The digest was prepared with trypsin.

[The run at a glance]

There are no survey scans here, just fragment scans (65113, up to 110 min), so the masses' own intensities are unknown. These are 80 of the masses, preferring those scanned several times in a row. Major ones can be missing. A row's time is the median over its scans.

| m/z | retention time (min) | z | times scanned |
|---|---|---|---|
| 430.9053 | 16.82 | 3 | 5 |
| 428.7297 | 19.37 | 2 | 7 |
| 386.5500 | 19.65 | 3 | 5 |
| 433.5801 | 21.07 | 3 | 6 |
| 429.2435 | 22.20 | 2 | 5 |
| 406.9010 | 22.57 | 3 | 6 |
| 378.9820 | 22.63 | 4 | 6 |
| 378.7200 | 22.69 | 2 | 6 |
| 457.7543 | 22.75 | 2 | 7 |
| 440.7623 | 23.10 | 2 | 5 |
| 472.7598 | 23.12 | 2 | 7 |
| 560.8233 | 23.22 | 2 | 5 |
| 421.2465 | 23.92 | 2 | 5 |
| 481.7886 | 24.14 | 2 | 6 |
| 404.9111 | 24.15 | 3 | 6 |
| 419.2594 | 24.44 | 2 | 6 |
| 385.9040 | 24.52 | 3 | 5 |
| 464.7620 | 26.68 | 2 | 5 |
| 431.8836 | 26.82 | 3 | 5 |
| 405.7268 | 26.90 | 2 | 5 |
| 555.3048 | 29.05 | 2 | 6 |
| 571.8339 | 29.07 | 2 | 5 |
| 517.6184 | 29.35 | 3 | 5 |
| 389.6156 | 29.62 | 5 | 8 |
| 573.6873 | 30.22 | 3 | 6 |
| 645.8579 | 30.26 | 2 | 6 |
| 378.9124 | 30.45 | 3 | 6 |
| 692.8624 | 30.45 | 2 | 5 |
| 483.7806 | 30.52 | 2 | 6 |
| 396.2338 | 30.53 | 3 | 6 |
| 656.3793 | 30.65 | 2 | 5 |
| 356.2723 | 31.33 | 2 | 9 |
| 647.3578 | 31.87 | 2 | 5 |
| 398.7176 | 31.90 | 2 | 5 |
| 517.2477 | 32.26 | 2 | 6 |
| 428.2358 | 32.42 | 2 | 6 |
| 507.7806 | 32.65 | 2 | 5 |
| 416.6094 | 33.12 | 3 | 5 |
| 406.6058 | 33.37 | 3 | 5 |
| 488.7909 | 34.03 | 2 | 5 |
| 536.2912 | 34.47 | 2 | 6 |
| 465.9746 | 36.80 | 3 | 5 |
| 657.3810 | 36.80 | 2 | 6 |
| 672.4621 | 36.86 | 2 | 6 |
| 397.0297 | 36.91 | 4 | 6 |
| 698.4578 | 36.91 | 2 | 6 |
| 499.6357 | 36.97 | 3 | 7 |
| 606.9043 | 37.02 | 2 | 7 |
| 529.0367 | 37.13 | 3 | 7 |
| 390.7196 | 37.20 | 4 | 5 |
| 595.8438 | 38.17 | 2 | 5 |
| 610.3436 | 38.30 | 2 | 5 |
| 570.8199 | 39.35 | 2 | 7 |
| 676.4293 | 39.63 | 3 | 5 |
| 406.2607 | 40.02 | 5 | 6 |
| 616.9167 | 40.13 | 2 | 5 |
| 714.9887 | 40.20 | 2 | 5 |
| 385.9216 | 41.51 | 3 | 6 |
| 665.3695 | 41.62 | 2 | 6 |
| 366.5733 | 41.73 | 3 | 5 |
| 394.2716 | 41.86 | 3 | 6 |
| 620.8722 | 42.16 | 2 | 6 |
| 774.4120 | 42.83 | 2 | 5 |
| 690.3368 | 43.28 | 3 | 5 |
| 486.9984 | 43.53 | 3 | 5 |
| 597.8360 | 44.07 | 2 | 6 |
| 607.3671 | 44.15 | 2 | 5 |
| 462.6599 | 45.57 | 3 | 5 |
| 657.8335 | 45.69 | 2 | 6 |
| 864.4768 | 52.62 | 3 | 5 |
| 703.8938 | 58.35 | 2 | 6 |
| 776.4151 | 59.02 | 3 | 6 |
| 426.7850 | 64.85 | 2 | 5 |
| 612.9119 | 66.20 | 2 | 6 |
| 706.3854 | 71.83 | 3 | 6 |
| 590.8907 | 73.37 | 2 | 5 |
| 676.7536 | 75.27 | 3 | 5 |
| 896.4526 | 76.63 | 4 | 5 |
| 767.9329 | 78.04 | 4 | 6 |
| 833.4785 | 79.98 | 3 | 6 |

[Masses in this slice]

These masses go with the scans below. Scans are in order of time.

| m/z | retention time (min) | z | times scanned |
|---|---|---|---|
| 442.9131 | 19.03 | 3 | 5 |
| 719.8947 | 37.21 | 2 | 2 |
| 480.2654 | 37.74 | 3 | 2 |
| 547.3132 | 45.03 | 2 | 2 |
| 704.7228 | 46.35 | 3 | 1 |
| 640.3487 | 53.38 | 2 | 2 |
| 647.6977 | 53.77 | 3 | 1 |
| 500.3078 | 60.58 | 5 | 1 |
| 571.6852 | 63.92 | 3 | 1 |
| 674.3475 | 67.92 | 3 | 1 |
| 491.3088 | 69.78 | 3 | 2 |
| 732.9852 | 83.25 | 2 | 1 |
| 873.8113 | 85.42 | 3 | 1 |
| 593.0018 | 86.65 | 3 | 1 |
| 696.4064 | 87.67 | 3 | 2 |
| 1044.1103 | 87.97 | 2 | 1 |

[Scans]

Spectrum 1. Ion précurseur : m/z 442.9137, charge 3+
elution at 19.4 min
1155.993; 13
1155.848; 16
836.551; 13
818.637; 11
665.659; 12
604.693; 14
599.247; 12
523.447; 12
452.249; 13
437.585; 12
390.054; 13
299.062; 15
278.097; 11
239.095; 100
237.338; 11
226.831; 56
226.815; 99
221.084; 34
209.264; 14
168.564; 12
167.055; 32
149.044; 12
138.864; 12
Candidates: unknown

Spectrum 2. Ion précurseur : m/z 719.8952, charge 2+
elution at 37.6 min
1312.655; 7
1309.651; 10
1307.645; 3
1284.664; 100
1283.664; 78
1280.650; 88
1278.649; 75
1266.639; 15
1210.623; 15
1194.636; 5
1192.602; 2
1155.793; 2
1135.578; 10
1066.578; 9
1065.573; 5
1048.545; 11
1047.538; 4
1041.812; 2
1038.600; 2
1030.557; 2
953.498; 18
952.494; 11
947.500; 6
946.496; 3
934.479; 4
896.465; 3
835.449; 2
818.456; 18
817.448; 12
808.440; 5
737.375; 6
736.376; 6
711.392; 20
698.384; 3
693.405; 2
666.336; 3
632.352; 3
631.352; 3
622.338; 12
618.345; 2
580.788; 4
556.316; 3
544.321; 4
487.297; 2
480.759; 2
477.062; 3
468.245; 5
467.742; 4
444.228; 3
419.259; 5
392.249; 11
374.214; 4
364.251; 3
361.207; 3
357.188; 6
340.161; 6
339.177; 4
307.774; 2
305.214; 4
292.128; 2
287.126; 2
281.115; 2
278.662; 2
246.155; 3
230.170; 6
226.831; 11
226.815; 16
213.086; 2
Candidates:
#1 (+304.21)-STEVSSGIQAR (high, 99%)
Peak assignments:
m/z 246.155: y2
m/z 374.214: y3
m/z 487.297: y4
m/z 544.321: y5
m/z 631.352: y6
m/z 817.448: y8
m/z 946.496: y9
m/z 1047.538: y10
m/z 392.249: b1
m/z 622.338: b3
m/z 808.440: b5
m/z 952.494: b7
m/z 1065.573: b8
m/z 357.188: y3-NH3
m/z 934.479: b7-H2O
m/z 364.251: a1
m/z 711.392: p-NH3(2+)
m/z 305.214: intact tag

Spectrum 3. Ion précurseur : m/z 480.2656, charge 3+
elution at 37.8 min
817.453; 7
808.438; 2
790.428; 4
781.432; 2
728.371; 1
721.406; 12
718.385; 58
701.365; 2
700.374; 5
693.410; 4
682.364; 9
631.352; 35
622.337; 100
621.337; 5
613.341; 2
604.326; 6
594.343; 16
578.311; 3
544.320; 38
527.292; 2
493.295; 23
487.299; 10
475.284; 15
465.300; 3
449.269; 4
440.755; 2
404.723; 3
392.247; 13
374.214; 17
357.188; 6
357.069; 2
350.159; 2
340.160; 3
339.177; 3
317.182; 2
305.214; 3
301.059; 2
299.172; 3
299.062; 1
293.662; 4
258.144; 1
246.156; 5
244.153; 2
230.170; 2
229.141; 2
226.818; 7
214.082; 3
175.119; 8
The same neutral mass as scan 2, in a different charge state and at about the same time. Shared peaks include scan 2's b3, b5, y2, y3, y4, y5, y6 and y8.
Candidates:
#1 (+304.21)-STEVSSGIQAR (high, 99%)
Peak assignments:
m/z 175.119: y1
m/z 246.156: y2
m/z 374.214: y3
m/z 487.299: y4
m/z 244.153: y4(2+)
m/z 544.320: y5
m/z 631.352: y6
m/z 718.385: y7
m/z 817.453: y8
m/z 392.247: b1
m/z 493.295: b2
m/z 622.337: b3
m/z 721.406: b4
m/z 808.438: b5
m/z 357.188: y3-NH3
m/z 527.292: y5-NH3
m/z 613.341: y6-H2O
m/z 700.374: y7-H2O
m/z 475.284: b2-H2O
m/z 604.326: b3-H2O
m/z 790.428: b5-H2O
m/z 465.300: a2
m/z 594.343: a3
m/z 693.410: a4
m/z 258.144: int(SGI)
m/z 299.172: int(GIQ)
m/z 305.214: intact tag

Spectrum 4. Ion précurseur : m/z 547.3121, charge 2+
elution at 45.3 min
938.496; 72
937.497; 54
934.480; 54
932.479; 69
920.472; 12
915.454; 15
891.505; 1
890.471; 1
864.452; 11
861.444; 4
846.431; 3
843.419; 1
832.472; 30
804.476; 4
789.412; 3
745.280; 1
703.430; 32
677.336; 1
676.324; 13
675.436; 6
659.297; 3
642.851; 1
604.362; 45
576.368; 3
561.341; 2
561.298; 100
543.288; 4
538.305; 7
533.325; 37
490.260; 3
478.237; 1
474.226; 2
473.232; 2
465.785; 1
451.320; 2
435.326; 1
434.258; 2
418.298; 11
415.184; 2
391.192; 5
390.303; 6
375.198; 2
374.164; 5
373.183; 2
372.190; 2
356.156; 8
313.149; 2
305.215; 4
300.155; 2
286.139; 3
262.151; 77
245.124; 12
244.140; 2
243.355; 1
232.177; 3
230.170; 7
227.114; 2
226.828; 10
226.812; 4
Candidates:
#1 (+304.21)-LDAVESR (medium, 80%)
Peak assignments:
m/z 262.151: y2
m/z 391.192: y3
m/z 490.260: y4
m/z 561.298: y5
m/z 676.324: y6
m/z 418.298: b1
m/z 533.325: b2
m/z 604.362: b3
m/z 703.430: b4
m/z 832.472: b5
m/z 244.140: y2-H2O
m/z 245.124: y2-NH3
m/z 373.183: y3-H2O
m/z 374.164: y3-NH3
m/z 473.232: y4-NH3
m/z 543.288: y5-H2O
m/z 659.297: y6-NH3
m/z 390.303: a1
m/z 576.368: a3
m/z 675.436: a4
m/z 804.476: a5
m/z 538.305: p-H2O(2+)
m/z 286.139: int(DAV)
m/z 300.155: int(AVE)
m/z 415.184: int(DAVE)
m/z 305.215: intact tag

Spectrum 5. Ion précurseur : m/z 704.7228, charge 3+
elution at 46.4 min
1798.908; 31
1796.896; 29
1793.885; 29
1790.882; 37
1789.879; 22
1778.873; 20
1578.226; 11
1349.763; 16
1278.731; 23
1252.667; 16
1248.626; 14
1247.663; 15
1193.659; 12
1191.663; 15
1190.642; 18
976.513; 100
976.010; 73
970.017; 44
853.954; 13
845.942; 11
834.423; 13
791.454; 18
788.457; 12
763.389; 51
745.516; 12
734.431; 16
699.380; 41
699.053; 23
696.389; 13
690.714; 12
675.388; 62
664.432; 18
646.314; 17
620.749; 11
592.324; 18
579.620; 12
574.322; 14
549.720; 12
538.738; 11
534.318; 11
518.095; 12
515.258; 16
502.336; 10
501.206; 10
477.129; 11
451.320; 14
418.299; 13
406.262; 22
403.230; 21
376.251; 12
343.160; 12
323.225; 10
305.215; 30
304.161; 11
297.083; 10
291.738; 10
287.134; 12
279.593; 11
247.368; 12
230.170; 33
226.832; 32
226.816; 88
Candidates:
#1 (+304.21)-TQNDASLK(+304.21)NEVER (high, 99%)
Peak assignments:
m/z 304.161: y2
m/z 403.230: y3
m/z 646.314: y5
m/z 1278.731: y8
m/z 1349.763: y9
m/z 675.388: y9(2+)
m/z 853.954: y12(2+)
m/z 406.262: b1
m/z 534.318: b2
m/z 763.389: b4
m/z 834.423: b5
m/z 287.134: y2-NH3
m/z 699.053: p-NH3(3+)
m/z 343.160: int(NEV)
m/z 305.215: intact tag

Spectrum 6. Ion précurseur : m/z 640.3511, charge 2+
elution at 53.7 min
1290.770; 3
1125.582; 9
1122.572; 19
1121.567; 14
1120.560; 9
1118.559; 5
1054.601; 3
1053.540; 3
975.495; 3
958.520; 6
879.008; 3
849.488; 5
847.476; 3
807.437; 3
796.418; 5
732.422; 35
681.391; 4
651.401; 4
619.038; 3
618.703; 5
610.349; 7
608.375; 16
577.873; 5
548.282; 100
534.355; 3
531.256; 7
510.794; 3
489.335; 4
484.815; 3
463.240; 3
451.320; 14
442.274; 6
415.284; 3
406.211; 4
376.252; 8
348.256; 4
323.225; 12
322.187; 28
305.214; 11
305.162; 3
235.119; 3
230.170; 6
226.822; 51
Candidates:
#1 (+304.21)-ALQDPEFR (low, 45%)
Peak assignments:
m/z 322.187: y2
m/z 548.282: y4
m/z 376.252: b1
m/z 489.335: b2
m/z 732.422: b4
m/z 958.520: b6
m/z 305.162: y2-NH3
m/z 531.256: y4-NH3
m/z 348.256: a1
m/z 305.214: intact tag

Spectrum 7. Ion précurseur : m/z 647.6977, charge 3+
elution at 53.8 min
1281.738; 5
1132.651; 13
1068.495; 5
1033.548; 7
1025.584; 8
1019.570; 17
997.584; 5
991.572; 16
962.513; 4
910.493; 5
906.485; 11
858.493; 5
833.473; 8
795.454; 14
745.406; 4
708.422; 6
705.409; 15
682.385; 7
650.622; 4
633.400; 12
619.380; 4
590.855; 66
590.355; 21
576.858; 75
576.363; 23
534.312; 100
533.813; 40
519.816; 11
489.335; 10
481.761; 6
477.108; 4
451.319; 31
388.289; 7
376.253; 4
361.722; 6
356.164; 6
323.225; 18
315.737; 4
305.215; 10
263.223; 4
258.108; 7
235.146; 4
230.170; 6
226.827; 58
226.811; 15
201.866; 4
Candidates:
#1 (+304.21)-ALSEQEAISEQK(+304.21) (high, 99%)
Peak assignments:
m/z 451.319: y1
m/z 708.422: y3
m/z 795.454: y4
m/z 376.253: b1
m/z 489.335: b2
m/z 576.363: b3
m/z 705.409: b4
m/z 833.473: b5
m/z 962.513: b6
m/z 1033.548: b7
m/z 305.215: intact tag

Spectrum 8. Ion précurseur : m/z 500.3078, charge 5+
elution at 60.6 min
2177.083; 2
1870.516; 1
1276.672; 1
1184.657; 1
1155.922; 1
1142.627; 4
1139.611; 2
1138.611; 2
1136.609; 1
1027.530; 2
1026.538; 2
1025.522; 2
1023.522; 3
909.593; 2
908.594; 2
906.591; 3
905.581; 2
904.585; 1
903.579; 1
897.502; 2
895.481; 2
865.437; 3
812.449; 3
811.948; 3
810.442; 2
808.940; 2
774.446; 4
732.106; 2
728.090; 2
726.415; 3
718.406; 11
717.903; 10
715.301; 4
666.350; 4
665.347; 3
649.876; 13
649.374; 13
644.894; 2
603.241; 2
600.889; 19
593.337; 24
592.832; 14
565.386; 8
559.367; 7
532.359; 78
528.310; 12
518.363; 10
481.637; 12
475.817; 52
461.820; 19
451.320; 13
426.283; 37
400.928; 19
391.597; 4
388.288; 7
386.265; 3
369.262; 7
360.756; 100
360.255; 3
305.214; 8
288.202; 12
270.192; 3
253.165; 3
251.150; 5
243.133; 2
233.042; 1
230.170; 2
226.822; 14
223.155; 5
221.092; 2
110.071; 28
Candidates:
#1 (+304.21)-K(+304.21)NVLHLEYGDIRK(+304.21) (high, 99%)
Peak assignments:
m/z 451.320: y1
m/z 360.756: y3(2+)
m/z 528.310: y6(2+)
m/z 1184.657: y7
m/z 592.832: y7(2+)
m/z 649.374: y8(2+)
m/z 717.903: y9(2+)
m/z 774.446: y10(2+)
m/z 369.262: b1(2+)
m/z 426.283: b2(2+)
m/z 475.817: b3(2+)
m/z 532.359: b4(2+)
m/z 600.889: b5(2+)
m/z 400.928: b5(3+)
m/z 481.637: b7(3+)
m/z 593.337: b10(3+)
m/z 221.092: int(YG)
m/z 223.155: int(LH-CO)
m/z 243.133: int(LE)
m/z 251.150: int(LH)
m/z 270.192: int(IR)
m/z 110.071: Imm-H
m/z 305.214: intact tag
m/z 649.876: y8(2+) iso1
m/z 718.406: y9(2+) iso1

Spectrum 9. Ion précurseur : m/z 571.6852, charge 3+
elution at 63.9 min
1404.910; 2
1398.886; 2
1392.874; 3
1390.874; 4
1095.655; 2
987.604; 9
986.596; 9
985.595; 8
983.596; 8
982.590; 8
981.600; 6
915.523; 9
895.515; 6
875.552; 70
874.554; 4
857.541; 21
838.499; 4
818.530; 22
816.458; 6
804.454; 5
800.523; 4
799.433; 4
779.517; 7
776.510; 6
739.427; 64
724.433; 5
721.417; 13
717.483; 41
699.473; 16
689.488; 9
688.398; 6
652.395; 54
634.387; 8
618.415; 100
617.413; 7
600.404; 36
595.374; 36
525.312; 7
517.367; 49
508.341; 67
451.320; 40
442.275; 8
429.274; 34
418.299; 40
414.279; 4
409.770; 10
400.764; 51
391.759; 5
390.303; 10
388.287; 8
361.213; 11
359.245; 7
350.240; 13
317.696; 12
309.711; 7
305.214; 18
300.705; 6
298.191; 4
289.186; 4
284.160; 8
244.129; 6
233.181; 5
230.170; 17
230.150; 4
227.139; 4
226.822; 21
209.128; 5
Candidates:
#1 (+304.21)-LVTVTGVSGSGK(+304.21) (high, 99%)
Peak assignments:
m/z 451.320: y1
m/z 508.341: y2
m/z 595.374: y3
m/z 298.191: y3(2+)
m/z 652.395: y4
m/z 739.427: y5
m/z 838.499: y6
m/z 895.515: y7
m/z 418.299: b1
m/z 517.367: b2
m/z 618.415: b3
m/z 717.483: b4
m/z 818.530: b5
m/z 875.552: b6
m/z 289.186: y3-H2O(2+)
m/z 634.387: y4-H2O
m/z 317.696: y4-H2O(2+)
m/z 721.417: y5-H2O
m/z 361.213: y5-H2O(2+)
m/z 600.404: b3-H2O
m/z 699.473: b4-H2O
m/z 800.523: b5-H2O
m/z 857.541: b6-H2O
m/z 390.303: a1
m/z 689.488: a4
m/z 244.129: int(GVS)
m/z 305.214: intact tag

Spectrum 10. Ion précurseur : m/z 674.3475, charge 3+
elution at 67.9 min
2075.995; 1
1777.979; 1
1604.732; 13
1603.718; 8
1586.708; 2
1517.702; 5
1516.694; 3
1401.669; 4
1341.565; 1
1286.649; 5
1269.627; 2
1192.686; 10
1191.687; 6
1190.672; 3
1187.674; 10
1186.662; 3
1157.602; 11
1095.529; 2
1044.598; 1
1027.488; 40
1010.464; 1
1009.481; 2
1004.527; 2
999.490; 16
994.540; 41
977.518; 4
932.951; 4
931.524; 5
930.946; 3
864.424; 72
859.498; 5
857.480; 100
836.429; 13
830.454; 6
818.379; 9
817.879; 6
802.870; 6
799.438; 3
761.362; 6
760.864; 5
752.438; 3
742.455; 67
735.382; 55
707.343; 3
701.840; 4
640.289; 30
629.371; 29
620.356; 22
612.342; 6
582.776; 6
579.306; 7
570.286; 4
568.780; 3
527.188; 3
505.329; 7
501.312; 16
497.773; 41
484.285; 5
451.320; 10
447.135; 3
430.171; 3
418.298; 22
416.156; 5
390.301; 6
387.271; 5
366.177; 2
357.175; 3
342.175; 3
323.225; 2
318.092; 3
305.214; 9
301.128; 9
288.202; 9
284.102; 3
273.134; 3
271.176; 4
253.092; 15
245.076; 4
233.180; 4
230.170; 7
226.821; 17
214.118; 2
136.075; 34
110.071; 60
Candidates:
#1 (+304.21)-LSDDEYHDLQNVIR (high, 99%)
Peak assignments:
m/z 288.202: y2
m/z 387.271: y3
m/z 501.312: y4
m/z 629.371: y5
m/z 742.455: y6
m/z 857.480: y7
m/z 994.540: y8
m/z 497.773: y8(2+)
m/z 1157.602: y9
m/z 579.306: y9(2+)
m/z 1286.649: y10
m/z 1401.669: y11
m/z 1516.694: y12
m/z 1603.718: y13
m/z 418.298: b1
m/z 505.329: b2
m/z 620.356: b3
m/z 735.382: b4
m/z 864.424: b5
m/z 1027.488: b6
m/z 582.776: b7(2+)
m/z 640.289: b8(2+)
m/z 760.864: b10(2+)
m/z 817.879: b11(2+)
m/z 271.176: y2-NH3
m/z 484.285: y4-NH3
m/z 612.342: y5-NH3
m/z 977.518: y8-NH3
m/z 1269.627: y10-NH3
m/z 1586.708: y13-NH3
m/z 1009.481: b6-H2O
m/z 390.301: a1
m/z 836.429: a5
m/z 999.490: a6
m/z 214.118: int(NV)
m/z 245.076: int(DE)
m/z 253.092: int(HD)
m/z 273.134: int(YH-CO)
m/z 301.128: int(YH)
m/z 318.092: int(SDD)
m/z 342.175: int(QNV)
m/z 357.175: int(DLQ)
m/z 366.177: int(HDL)
m/z 416.156: int(YHD)
m/z 430.171: int(EYH)
m/z 447.135: int(SDDE)
m/z 110.071: Imm-H
m/z 136.075: Imm-Y
m/z 305.214: intact tag
m/z 761.362: b10(2+) iso1
m/z 818.379: b11(2+) iso1
m/z 1517.702: y12 iso1
m/z 1604.732: y13 iso1

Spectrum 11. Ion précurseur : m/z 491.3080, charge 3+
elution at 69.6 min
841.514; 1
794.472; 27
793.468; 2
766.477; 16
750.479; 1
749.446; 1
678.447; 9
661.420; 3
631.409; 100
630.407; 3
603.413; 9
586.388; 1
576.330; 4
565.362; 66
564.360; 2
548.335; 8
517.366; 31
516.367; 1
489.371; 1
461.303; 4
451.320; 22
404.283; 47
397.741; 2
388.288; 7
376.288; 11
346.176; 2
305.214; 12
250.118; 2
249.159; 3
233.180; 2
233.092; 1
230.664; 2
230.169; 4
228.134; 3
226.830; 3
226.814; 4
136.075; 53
Candidates:
#1 (+304.21)-VINYLNK(+304.21) (high, 99%)
Peak assignments:
m/z 451.320: y1
m/z 565.362: y2
m/z 678.447: y3
m/z 841.514: y4
m/z 404.283: b1
m/z 517.366: b2
m/z 631.409: b3
m/z 794.472: b4
m/z 548.335: y2-NH3
m/z 661.420: y3-NH3
m/z 376.288: a1
m/z 489.371: a2
m/z 603.413: a3
m/z 766.477: a4
m/z 228.134: int(IN)
m/z 136.075: Imm-Y
m/z 305.214: intact tag

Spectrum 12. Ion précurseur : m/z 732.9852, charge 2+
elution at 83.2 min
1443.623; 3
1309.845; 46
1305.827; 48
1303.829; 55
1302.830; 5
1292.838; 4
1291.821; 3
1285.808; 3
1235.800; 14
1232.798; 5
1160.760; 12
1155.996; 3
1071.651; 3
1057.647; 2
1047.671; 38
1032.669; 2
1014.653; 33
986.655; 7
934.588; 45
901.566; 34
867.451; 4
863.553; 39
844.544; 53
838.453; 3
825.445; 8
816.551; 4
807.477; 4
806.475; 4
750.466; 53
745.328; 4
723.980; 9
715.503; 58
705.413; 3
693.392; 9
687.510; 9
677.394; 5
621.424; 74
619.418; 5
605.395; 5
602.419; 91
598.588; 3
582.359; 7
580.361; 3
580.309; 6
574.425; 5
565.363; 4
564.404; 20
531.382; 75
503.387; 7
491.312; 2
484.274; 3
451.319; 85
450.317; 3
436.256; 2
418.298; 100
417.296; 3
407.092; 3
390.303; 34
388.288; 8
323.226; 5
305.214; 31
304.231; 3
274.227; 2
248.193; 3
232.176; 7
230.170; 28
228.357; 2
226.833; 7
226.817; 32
Candidates:
#1 (+304.21)-LLAIEGIK(+304.21) (high, 99%)
Peak assignments:
m/z 451.319: y1
m/z 564.404: y2
m/z 621.424: y3
m/z 750.466: y4
m/z 863.553: y5
m/z 934.588: y6
m/z 1047.671: y7
m/z 418.298: b1
m/z 531.382: b2
m/z 602.419: b3
m/z 715.503: b4
m/z 844.544: b5
m/z 901.566: b6
m/z 1014.653: b7
m/z 390.303: a1
m/z 503.387: a2
m/z 574.425: a3
m/z 687.510: a4
m/z 816.551: a5
m/z 986.655: a7
m/z 723.980: p-H2O(2+)
m/z 305.214: intact tag

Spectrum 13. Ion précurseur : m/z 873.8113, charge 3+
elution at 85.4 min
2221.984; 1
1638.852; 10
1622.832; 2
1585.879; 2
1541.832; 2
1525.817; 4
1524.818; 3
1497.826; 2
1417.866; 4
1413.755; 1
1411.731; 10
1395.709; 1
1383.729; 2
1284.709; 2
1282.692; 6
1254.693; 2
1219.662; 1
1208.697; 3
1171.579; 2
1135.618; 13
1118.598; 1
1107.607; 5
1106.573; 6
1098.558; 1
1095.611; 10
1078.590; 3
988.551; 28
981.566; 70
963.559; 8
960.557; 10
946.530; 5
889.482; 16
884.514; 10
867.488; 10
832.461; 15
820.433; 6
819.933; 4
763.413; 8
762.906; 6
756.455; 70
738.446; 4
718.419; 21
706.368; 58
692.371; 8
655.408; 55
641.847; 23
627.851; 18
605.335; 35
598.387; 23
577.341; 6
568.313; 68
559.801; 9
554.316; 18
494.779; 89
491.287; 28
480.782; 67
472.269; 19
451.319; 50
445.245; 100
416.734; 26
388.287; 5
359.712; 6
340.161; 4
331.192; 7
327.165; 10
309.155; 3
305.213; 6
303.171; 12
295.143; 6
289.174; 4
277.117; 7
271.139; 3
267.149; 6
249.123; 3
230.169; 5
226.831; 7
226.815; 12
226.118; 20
Candidates:
#1 (+304.21)-YHLNGVFFELNPQTGFK(+304.21) (high, 99%)
Peak assignments:
m/z 451.319: y1
m/z 598.387: y2
m/z 655.408: y3
m/z 756.455: y4
m/z 884.514: y5
m/z 981.566: y6
m/z 491.287: y6(2+)
m/z 1095.611: y7
m/z 1208.697: y8
m/z 605.335: b2
m/z 303.171: b2(2+)
m/z 718.419: b3
m/z 359.712: b3(2+)
m/z 832.461: b4
m/z 416.734: b4(2+)
m/z 889.482: b5
m/z 445.245: b5(2+)
m/z 988.551: b6
m/z 494.779: b6(2+)
m/z 1135.618: b7
m/z 568.313: b7(2+)
m/z 1282.692: b8
m/z 641.847: b8(2+)
m/z 1411.731: b9
m/z 706.368: b9(2+)
m/z 1524.818: b10
m/z 762.906: b10(2+)
m/z 1638.852: b11
m/z 819.933: b11(2+)
m/z 738.446: y4-H2O
m/z 867.488: y5-NH3
m/z 963.559: y6-H2O
m/z 1078.590: y7-NH3
m/z 1118.598: b7-NH3
m/z 559.801: b7-NH3(2+)
m/z 577.341: a2
m/z 960.557: a6
m/z 1254.693: a8
m/z 1383.729: a9
m/z 226.118: int(PQ)
m/z 249.123: int(FE-CO)
m/z 267.149: int(FF-CO)
m/z 271.139: int(NGV)
m/z 277.117: int(FE)
m/z 295.143: int(FF)
m/z 309.155: int(PQT-H2O)
m/z 327.165: int(PQT)
m/z 340.161: int(NPQ)
m/z 305.213: intact tag
m/z 763.413: b10(2+) iso1
m/z 820.433: b11(2+) iso1
m/z 1525.817: b10 iso1

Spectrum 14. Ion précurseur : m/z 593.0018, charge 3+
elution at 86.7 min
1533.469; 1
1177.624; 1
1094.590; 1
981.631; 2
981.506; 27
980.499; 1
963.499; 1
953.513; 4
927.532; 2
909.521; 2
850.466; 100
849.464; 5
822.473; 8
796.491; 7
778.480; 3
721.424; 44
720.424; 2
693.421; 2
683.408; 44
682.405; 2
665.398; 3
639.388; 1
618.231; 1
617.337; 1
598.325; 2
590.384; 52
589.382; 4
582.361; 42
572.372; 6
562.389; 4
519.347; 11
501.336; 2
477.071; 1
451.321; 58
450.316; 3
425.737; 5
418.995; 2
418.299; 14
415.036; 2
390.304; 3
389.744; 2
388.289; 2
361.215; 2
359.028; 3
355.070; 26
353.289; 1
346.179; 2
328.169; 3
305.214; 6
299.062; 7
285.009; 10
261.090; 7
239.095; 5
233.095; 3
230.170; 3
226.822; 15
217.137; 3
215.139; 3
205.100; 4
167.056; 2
Candidates:
#1 (+304.21)-ITAMEMLTMK(+304.21) (high, 99%)
Peak assignments:
m/z 451.321: y1
m/z 582.361: y2
m/z 683.408: y3
m/z 796.491: y4
m/z 927.532: y5
m/z 418.299: b1
m/z 519.347: b2
m/z 590.384: b3
m/z 721.424: b4
m/z 850.466: b5
m/z 981.506: b6
m/z 1094.590: b7
m/z 665.398: y3-H2O
m/z 778.480: y4-H2O
m/z 389.744: y4-H2O(2+)
m/z 909.521: y5-H2O
m/z 501.336: b2-H2O
m/z 572.372: b3-H2O
m/z 963.499: b6-H2O
m/z 1177.624: b8-H2O
m/z 390.304: a1
m/z 562.389: a3
m/z 822.473: a5
m/z 953.513: a6
m/z 205.100: int(TM-CO)
m/z 215.139: int(LT)
m/z 233.095: int(TM)
m/z 261.090: int(ME)
m/z 328.169: int(MLT-H2O)
m/z 346.179: int(MLT)
m/z 305.214: intact tag

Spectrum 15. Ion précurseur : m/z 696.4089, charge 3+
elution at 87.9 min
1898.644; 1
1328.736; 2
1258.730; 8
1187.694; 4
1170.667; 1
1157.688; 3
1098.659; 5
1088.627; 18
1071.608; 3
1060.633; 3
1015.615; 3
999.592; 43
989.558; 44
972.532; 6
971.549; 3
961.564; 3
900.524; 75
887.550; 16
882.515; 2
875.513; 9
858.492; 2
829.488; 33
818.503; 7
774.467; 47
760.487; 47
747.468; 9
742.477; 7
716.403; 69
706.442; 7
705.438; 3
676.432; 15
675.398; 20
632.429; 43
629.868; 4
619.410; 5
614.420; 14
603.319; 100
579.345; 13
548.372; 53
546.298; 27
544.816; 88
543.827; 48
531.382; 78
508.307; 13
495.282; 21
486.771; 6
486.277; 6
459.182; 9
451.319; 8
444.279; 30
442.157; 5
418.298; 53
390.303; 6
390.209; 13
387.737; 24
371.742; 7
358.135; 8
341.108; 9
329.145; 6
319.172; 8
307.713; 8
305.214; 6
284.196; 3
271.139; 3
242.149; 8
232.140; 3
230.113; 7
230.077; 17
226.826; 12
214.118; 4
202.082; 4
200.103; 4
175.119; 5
Candidates:
#1 (+304.21)-LITQN(+0.98)NVVAIIGGVASGR (high, 98%)
Peak assignments:
m/z 175.119: y1
m/z 232.140: y2
m/z 319.172: y3
m/z 390.209: y4
m/z 546.298: y6
m/z 603.319: y7
m/z 716.403: y8
m/z 829.488: y9
m/z 900.524: y10
m/z 999.592: y11
m/z 1098.659: y12
m/z 418.298: b1
m/z 531.382: b2
m/z 632.429: b3
m/z 760.487: b4
m/z 875.513: b5
m/z 989.558: b6
m/z 1088.627: b7
m/z 1187.694: b8
m/z 1258.730: b9
m/z 882.515: y10-H2O
m/z 614.420: b3-H2O
m/z 742.477: b4-H2O
m/z 858.492: b5-NH3
m/z 971.549: b6-H2O
m/z 972.532: b6-NH3
m/z 1071.608: b7-NH3
m/z 1170.667: b8-NH3
m/z 390.303: a1
m/z 961.564: a6
m/z 1060.633: a7
m/z 202.082: int(N(+0.98)N-CO)
m/z 214.118: int(NV)
m/z 230.077: int(N(+0.98)N)
m/z 230.113: int(TQ)
m/z 284.196: int(VAI)
m/z 329.145: int(N(+0.98)NV)
m/z 358.135: int(QN(+0.98)N)
m/z 459.182: int(TQN(+0.98)N)
m/z 305.214: intact tag

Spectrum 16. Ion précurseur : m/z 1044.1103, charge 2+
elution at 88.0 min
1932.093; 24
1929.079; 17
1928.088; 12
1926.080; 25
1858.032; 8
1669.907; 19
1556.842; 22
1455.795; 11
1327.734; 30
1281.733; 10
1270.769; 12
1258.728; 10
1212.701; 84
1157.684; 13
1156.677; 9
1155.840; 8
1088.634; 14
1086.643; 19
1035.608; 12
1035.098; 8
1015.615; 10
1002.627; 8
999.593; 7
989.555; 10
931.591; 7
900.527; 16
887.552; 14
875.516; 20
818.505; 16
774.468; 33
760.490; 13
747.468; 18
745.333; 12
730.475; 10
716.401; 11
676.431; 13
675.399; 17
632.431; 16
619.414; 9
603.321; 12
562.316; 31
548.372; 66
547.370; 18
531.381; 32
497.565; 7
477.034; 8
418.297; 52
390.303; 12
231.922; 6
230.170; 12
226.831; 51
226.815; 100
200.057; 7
Same neutral mass as scan 15, in a different charge state and at about the same time. Shared peaks include scan 15's b5, b6, b7, b9, y7, y8, y10 and y11.
Candidates:
#1 (+304.21)-LITQN(+0.98)NVVAIIGGVASGR (high, 99%)
Peak assignments:
m/z 603.321: y7
m/z 716.401: y8
m/z 900.527: y10
m/z 999.593: y11
m/z 1212.701: y13
m/z 1327.734: y14
m/z 1455.795: y15
m/z 1556.842: y16
m/z 1669.907: y17
m/z 418.297: b1
m/z 531.381: b2
m/z 632.431: b3
m/z 760.490: b4
m/z 875.516: b5
m/z 989.555: b6
m/z 1088.634: b7
m/z 1258.728: b9
m/z 390.303: a1
m/z 1035.098: p-H2O(2+)
m/z 1035.608: p-NH3(2+)

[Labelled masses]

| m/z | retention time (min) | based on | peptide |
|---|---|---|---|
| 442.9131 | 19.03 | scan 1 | not assigned |
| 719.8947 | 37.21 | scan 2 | (+304.21)-STEVSSGIQAR |
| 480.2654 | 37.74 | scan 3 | (+304.21)-STEVSSGIQAR |
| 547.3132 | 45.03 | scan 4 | (+304.21)-LDAVESR (uncertain) |
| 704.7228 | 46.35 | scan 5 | (+304.21)-TQNDASLK(+304.21)NEVER |
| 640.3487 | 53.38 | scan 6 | (+304.21)-ALQDPEFR (only a guess) |
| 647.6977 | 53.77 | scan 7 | (+304.21)-ALSEQEAISEQK(+304.21) |
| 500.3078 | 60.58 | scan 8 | (+304.21)-K(+304.21)NVLHLEYGDIRK(+304.21) |
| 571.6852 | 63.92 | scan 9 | (+304.21)-LVTVTGVSGSGK(+304.21) |
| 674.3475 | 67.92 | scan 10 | (+304.21)-LSDDEYHDLQNVIR |
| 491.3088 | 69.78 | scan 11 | (+304.21)-VINYLNK(+304.21) |
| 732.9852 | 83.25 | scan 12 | (+304.21)-LLAIEGIK(+304.21) |
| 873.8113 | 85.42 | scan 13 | (+304.21)-YHLNGVFFELNPQTGFK(+304.21) |
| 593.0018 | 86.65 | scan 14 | (+304.21)-ITAMEMLTMK(+304.21) |
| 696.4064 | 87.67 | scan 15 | (+304.21)-LITQN(+0.98)NVVAIIGGVASGR |
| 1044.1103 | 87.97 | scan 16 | (+304.21)-LITQN(+0.98)NVVAIIGGVASGR |